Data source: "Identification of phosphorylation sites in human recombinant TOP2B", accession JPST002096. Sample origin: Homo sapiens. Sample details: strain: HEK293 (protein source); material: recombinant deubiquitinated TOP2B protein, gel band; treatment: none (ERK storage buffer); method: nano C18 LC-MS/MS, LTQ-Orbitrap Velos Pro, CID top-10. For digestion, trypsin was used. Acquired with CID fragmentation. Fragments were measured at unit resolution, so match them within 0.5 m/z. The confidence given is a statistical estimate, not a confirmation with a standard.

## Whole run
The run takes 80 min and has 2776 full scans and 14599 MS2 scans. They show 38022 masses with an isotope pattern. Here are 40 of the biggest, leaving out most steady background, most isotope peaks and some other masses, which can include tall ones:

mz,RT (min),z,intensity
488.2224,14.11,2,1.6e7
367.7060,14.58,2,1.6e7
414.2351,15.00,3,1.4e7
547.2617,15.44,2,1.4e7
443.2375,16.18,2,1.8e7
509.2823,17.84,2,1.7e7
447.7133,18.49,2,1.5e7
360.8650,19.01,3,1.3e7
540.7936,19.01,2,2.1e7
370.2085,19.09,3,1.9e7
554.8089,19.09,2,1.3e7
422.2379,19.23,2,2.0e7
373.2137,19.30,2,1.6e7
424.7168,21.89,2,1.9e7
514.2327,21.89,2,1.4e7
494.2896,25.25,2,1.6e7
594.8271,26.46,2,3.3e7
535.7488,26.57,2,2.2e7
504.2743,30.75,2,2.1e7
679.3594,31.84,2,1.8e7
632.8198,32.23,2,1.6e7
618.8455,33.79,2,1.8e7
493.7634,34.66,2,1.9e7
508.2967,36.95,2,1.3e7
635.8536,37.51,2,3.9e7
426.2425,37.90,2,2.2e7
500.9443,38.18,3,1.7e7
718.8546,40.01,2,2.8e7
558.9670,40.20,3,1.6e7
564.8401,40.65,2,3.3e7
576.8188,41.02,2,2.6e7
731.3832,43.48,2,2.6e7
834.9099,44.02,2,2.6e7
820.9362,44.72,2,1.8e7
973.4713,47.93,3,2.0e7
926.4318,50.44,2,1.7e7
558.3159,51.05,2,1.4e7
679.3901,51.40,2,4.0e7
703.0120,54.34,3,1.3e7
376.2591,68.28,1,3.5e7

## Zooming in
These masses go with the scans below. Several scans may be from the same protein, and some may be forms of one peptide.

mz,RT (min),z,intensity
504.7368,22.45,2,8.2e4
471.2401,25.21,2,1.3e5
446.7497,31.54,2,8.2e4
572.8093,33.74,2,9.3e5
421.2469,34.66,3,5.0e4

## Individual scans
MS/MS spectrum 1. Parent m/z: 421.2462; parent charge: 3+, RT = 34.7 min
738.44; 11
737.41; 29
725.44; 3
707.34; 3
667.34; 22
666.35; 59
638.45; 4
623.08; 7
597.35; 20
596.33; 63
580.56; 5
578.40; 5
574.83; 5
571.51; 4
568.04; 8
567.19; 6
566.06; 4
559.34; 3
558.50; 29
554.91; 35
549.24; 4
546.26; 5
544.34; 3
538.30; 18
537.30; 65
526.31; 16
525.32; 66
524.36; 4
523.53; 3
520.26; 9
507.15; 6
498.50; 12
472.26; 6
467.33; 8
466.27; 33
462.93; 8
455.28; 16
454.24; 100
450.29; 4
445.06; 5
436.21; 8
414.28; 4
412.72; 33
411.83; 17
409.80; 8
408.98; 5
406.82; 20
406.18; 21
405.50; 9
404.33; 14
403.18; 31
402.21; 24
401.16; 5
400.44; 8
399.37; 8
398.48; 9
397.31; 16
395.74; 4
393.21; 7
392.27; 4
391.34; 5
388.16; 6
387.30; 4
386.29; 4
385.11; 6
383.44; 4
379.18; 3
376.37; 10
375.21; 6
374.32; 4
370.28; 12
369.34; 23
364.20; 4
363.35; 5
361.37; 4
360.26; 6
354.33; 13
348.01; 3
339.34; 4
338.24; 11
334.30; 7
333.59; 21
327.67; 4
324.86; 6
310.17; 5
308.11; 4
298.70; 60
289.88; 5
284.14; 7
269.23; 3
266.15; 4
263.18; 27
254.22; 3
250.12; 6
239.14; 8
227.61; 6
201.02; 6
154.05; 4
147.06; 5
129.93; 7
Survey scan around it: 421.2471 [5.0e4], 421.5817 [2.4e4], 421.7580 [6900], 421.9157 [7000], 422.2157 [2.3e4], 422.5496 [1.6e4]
Candidates:
1. IALARAVYQEK | 95%
Assignments: b5 525.32; b6 596.33; b6++ or y7+++ 298.70; y5 666.35; b10++ 558.50; y6 737.41; b5++ 263.18; b4 or y6++ 369.34; y5 isotope 667.34; y5++ 333.59; b6 isotope 597.35; b5 isotope 526.31; y6 isotope 738.44; y1 147.06

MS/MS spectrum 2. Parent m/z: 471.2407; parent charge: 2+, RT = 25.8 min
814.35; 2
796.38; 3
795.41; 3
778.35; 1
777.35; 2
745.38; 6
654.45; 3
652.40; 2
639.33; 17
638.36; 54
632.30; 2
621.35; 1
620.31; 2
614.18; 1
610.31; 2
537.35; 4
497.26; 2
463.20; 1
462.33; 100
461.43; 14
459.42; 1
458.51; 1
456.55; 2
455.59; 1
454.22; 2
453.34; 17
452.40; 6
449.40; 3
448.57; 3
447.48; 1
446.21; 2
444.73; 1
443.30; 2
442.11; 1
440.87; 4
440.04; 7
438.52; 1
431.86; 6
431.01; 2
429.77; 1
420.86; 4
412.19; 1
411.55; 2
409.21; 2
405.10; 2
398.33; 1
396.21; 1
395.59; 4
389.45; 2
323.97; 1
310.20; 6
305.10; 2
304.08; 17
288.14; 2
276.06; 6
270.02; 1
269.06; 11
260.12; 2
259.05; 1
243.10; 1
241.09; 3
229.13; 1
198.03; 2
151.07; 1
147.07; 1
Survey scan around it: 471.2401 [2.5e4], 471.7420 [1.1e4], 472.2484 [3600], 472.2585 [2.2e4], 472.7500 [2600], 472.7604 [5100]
Candidates: unassigned

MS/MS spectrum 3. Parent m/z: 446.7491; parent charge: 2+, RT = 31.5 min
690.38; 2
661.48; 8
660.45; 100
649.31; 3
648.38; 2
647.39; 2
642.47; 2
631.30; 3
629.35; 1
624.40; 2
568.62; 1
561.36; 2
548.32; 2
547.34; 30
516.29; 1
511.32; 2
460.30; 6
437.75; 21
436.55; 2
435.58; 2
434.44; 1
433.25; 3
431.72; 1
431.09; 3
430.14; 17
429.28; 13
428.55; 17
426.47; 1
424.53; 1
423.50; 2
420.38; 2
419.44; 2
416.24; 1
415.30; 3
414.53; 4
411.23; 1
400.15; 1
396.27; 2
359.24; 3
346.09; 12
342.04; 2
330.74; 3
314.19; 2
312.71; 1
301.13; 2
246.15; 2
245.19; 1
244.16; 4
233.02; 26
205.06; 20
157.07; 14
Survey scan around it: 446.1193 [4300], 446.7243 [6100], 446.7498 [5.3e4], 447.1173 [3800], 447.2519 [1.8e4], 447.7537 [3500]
Candidates:
1. MTLSTLAR | 98%
Assignments: y6 660.45; y5 547.34; b2 233.02; prec-H2O++ 437.75; a2 205.06; y1-H2O 157.07; b3 346.09; y6 isotope 661.48; y4 460.30; y3 359.24; b4 433.25; y6++ 330.74; y2 246.15; y6-H2O 642.47; a7 690.38; y5 isotope 548.32; b4 isotope 434.44

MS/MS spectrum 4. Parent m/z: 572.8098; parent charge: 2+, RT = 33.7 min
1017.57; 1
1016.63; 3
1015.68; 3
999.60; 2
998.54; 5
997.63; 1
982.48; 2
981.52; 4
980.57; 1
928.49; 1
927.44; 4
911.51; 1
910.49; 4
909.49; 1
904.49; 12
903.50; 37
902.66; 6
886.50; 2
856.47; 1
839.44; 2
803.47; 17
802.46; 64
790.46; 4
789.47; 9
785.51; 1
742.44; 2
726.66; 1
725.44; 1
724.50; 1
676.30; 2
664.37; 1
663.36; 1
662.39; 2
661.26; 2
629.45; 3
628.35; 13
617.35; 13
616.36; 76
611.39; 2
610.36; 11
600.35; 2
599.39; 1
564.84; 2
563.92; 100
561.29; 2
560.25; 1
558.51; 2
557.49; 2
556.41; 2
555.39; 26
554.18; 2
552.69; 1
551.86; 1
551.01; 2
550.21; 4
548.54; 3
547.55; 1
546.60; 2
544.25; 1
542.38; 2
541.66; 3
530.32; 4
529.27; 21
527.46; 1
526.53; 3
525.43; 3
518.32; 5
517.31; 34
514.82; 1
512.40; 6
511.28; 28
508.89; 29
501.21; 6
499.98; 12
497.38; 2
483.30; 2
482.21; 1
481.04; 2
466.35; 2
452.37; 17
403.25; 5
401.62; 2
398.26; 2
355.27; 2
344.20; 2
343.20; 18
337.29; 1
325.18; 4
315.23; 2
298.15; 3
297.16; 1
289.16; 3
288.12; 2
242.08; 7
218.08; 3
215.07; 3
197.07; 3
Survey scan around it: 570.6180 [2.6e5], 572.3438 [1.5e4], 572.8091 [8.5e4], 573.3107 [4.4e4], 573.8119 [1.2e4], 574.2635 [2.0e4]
Candidates:
1. GALTWVNNAAK | 99%
Assignments: prec-H2O++ 563.92; y6 616.36; y7 802.46; y8 903.50; y5 517.31; y9++ 508.89; b5-H2O 511.28; b5 529.27; b4 343.20; y7 isotope 803.47; y8++ 452.37; b6 628.35; y6 isotope 617.35; y8 isotope 904.49; y9-H2O++ 499.98; b6-H2O 610.36; b3 242.08; b5-H2O isotope 512.40; y5 isotope 518.32; y4 403.25; b4-H2O 325.18; b5 isotope 530.32; b9-NH3 910.49; b9 927.44; b10-NH3 981.52; y2 218.08; b6 isotope 629.45; y3 289.16; b7 742.44; a6 600.35; b6-H2O isotope 611.39; b10-NH3 isotope 982.48; b9 isotope 928.49; b9-NH3 isotope 911.51

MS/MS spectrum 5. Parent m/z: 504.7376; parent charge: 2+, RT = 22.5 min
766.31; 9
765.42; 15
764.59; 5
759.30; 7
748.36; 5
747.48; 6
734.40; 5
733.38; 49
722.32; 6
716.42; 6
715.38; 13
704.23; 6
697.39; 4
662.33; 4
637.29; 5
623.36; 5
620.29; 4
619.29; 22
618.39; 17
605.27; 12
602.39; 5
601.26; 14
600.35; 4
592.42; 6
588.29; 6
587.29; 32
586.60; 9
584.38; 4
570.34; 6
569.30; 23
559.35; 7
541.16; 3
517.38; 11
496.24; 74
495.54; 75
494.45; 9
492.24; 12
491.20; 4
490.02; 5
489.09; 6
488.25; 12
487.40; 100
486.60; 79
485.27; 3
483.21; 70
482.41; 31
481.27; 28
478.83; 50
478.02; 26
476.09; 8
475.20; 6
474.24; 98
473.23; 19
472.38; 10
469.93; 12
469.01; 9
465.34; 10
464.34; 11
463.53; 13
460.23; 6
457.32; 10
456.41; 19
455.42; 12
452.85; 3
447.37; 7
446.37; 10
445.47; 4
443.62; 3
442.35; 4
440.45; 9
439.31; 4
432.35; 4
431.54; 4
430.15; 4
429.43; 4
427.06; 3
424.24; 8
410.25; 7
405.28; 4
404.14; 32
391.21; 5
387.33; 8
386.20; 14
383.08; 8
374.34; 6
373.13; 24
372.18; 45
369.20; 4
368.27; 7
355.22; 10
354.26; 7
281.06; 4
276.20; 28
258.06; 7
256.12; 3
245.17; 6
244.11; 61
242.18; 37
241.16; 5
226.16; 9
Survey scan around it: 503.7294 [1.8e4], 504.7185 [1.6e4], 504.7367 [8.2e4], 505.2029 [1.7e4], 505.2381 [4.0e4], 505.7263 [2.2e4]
Candidates:
1. ENFTLQEQ | 65%
2. ENTFLQEQ | 5%
Two adjacent residues could be the other way round.
Assignments (top candidate): b4-H2O 474.24; prec-H2O++ 495.54; b2 244.11; b6 733.38; b5-H2O 587.29; y3 404.14; y2 276.20; y5 618.39; y6 765.42; y3-H2O 386.20; b6-H2O 715.38; b5 605.27; b4 492.24; y4 517.38; y6 isotope 766.31; b2-H2O 226.16; b3 391.21; b6 isotope 734.40; y3 isotope 405.28; y5-H2O 600.35

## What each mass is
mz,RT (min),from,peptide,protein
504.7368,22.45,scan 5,ENFTLQEQ (uncertain),-
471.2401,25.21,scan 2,unassigned,-
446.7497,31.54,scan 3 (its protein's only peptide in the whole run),MTLSTLAR,SSH2 (rests on one peptide)
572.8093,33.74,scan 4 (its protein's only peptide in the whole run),GALTWVNNAAK,TOP2B (rests on one peptide)
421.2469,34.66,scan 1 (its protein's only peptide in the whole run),IALARAVYQEK,ABCC10 (rests on one peptide)